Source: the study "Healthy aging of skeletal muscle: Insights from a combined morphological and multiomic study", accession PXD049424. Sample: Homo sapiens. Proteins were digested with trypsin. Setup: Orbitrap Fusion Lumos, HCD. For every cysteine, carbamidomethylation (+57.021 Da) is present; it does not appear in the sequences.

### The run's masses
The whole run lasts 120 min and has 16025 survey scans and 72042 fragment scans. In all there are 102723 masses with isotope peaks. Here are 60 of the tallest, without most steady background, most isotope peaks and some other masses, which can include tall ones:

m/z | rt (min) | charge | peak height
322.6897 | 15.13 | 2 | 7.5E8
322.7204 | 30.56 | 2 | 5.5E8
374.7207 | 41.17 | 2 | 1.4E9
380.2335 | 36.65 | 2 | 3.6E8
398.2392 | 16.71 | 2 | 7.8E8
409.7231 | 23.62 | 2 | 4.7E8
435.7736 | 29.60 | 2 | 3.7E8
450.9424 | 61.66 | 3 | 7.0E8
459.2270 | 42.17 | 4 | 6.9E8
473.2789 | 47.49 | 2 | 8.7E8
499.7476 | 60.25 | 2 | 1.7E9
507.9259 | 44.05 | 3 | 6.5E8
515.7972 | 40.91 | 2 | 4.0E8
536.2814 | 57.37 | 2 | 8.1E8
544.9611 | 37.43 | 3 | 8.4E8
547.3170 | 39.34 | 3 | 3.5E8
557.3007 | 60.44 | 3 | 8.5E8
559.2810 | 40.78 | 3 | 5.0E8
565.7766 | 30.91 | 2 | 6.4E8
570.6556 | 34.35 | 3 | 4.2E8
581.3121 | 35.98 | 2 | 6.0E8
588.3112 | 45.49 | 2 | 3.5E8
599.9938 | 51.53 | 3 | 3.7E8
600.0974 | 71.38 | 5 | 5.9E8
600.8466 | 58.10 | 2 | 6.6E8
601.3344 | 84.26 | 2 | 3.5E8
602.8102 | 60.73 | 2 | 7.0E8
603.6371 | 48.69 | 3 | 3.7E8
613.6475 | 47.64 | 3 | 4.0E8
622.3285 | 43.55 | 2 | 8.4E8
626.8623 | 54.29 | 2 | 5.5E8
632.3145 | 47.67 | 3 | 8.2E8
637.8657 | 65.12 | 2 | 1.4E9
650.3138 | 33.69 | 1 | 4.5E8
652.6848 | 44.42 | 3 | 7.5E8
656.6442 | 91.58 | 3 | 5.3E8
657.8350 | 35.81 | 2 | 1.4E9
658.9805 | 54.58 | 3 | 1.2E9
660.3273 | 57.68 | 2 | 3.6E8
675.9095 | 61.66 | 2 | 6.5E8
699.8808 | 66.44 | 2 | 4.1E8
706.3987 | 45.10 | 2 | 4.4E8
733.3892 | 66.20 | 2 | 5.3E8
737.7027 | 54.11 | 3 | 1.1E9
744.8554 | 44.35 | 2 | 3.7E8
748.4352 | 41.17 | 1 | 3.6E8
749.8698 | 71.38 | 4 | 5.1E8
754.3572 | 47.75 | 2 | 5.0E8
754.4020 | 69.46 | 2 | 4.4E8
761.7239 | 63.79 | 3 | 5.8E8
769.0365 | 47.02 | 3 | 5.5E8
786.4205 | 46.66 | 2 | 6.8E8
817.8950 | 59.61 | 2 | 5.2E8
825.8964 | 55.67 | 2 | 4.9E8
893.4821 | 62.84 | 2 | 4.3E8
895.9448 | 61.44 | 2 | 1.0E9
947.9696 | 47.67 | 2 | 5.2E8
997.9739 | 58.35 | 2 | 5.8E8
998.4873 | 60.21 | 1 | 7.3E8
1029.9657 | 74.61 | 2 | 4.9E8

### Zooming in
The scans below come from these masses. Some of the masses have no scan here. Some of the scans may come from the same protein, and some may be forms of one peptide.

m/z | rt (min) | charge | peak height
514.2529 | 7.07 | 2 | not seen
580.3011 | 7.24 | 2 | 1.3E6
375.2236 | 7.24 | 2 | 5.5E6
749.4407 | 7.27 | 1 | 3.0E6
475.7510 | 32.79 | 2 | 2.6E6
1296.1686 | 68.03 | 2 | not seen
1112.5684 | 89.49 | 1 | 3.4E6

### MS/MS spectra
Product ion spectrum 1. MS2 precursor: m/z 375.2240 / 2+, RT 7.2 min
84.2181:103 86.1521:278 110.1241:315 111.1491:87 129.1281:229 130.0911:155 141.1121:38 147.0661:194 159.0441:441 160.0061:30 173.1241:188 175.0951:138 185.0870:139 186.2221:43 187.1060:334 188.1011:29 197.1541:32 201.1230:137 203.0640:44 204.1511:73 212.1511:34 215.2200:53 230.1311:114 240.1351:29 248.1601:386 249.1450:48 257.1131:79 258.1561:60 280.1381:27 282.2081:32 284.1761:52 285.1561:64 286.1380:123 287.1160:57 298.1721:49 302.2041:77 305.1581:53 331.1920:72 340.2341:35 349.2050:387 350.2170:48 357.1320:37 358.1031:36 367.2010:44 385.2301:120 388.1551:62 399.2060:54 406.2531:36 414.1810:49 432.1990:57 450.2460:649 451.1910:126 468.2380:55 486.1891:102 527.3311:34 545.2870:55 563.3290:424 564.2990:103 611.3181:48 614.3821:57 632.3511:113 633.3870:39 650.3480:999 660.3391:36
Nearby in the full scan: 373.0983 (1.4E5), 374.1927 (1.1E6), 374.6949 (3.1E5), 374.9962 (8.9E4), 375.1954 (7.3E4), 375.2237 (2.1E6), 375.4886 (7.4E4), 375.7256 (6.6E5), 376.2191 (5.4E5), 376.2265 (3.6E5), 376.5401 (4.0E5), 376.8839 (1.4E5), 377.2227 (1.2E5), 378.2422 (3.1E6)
Peptide matches:
1. VSITTTK | high, 99%
Protein: Titin (TTN, Q8WZ42)
Identified fragments:
248.16,y2 +TK
349.21,y3 +T
450.25,y4 +T
563.33,y5 +I
650.35,y6 +S
187.11,b2 +VS
331.19,y3-H2O
632.35,y6-H2O
173.12,int SI-CO
201.12,int SI

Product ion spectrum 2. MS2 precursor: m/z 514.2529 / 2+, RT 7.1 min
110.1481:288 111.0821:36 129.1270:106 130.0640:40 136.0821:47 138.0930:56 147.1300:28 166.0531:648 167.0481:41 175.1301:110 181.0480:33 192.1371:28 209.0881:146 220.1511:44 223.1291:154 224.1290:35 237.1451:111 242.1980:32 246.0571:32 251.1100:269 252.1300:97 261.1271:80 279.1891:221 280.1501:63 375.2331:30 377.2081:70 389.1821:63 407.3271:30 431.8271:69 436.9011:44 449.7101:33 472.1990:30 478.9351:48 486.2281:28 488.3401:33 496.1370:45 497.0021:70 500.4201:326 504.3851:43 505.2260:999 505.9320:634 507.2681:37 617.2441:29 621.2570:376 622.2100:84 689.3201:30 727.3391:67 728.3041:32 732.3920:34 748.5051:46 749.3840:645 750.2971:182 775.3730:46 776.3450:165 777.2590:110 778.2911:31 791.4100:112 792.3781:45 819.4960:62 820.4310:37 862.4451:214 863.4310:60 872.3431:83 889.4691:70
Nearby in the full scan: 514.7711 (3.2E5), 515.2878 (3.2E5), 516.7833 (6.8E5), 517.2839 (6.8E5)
Peptide matches:
1. (+27.99)-HLKDEMAR | fairly high, 90%
Protein: Desmin (DES, P17661)
Identified fragments:
377.21,y3 +MAR
621.26,y5 +DE
749.38,y6 +K
862.45,y7 +L
261.13,b2-H2O
505.23,b4-NH3

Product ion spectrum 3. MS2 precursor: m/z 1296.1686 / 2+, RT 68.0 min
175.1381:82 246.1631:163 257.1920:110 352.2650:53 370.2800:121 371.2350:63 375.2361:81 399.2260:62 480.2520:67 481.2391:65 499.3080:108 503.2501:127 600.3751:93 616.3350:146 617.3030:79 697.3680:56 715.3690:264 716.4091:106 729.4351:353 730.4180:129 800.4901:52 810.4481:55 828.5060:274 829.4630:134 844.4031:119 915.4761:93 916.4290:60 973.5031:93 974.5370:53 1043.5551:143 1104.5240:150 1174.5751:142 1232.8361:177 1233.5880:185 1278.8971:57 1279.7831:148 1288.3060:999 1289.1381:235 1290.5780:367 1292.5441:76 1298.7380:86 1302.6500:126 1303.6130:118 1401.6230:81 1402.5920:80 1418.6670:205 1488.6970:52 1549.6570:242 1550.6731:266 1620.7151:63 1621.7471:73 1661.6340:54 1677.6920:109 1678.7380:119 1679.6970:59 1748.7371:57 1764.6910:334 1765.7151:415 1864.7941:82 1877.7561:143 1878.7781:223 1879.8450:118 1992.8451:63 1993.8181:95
Peptide matches:
1. KKLETDISQIQGEM(+15.99)EDIIQEAR selected as M+1 | fairly high, 90%
Protein: Myosin-1 (MYH1, P12882)
Identified fragments:
246.16,y2 +AR
503.25,y4 +QE
616.34,y5 +I
729.44,y6 +I
973.50,y8 +ED
257.19,b2 +KK
370.28,b3 +L
499.31,b4 +E
600.38,b5 +T
828.51,b7 +DI
1043.56,b9 +SQ
352.27,b3-H2O
697.37,b6-H2O
810.45,b7-H2O
800.49,a7

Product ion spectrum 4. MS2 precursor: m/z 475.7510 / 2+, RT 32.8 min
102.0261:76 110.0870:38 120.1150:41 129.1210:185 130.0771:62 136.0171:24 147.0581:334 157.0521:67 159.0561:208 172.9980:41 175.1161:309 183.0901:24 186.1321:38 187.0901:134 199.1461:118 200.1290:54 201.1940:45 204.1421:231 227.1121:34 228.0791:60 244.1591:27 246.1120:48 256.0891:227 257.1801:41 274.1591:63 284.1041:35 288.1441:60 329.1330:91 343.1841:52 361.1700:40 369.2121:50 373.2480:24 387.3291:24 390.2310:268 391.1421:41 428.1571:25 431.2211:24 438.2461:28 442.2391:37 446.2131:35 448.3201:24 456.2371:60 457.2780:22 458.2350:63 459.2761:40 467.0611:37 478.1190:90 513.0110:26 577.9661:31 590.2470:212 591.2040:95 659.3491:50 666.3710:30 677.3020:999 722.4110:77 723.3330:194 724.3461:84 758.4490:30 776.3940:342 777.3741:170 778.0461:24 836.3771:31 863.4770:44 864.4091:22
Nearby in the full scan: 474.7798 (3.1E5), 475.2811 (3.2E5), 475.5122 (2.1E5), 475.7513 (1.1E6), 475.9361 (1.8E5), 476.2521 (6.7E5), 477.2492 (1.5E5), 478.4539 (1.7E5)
Peptide matches:
1. TTASTSQVR | low, 45%
2. SSVSLSWGK | very low, 30%
Protein: Ferritin heavy chain (FTH1, P02794), if the peptide is right
Identified fragments for the first candidate:
175.12,y1 +R
361.17,b4
677.30,b7 +TSQ
776.39,b8 +V
659.35,y6-H2O

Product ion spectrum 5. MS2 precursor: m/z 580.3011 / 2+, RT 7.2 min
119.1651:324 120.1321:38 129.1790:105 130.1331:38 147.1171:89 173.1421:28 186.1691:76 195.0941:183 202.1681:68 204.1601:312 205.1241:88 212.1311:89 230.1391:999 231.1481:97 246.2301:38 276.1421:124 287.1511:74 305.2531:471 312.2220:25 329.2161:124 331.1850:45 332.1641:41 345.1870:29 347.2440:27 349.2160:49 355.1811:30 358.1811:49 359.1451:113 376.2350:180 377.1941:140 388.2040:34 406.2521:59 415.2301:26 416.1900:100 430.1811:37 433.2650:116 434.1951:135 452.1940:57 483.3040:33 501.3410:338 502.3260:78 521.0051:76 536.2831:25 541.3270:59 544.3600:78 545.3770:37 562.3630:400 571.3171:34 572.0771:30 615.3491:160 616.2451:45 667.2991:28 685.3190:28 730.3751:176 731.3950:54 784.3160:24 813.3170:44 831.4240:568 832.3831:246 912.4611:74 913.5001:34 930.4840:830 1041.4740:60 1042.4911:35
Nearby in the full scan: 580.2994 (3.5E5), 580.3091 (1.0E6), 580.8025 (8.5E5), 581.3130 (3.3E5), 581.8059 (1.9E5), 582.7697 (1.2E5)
Peptide matches:
1. TQVTN(+0.98)NPGTVK | fairly high, 95%
Protein: Isoform 3 of PDZ and LIM domain protein 5 (PDLIM5, Q96HC4-3)
Identified fragments:
615.35,y6
730.38,y7 +N(+0.98)
831.42,y8 +T
930.48,y9 +V
329.22,y3-H2O

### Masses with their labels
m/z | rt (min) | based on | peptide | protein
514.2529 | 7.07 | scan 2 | (+27.99)-HLKDEMAR | DES
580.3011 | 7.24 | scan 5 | TQVTN(+0.98)NPGTVK | PDLIM5
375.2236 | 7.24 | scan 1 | VSITTTK | TTN
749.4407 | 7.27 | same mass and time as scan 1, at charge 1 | VSITTTK | TTN
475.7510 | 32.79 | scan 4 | TTASTSQVR (only a guess) | FTH1, if the peptide is right
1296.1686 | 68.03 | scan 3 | KKLETDISQIQGEM(+15.99)EDIIQEAR selected as M+1 | MYH1
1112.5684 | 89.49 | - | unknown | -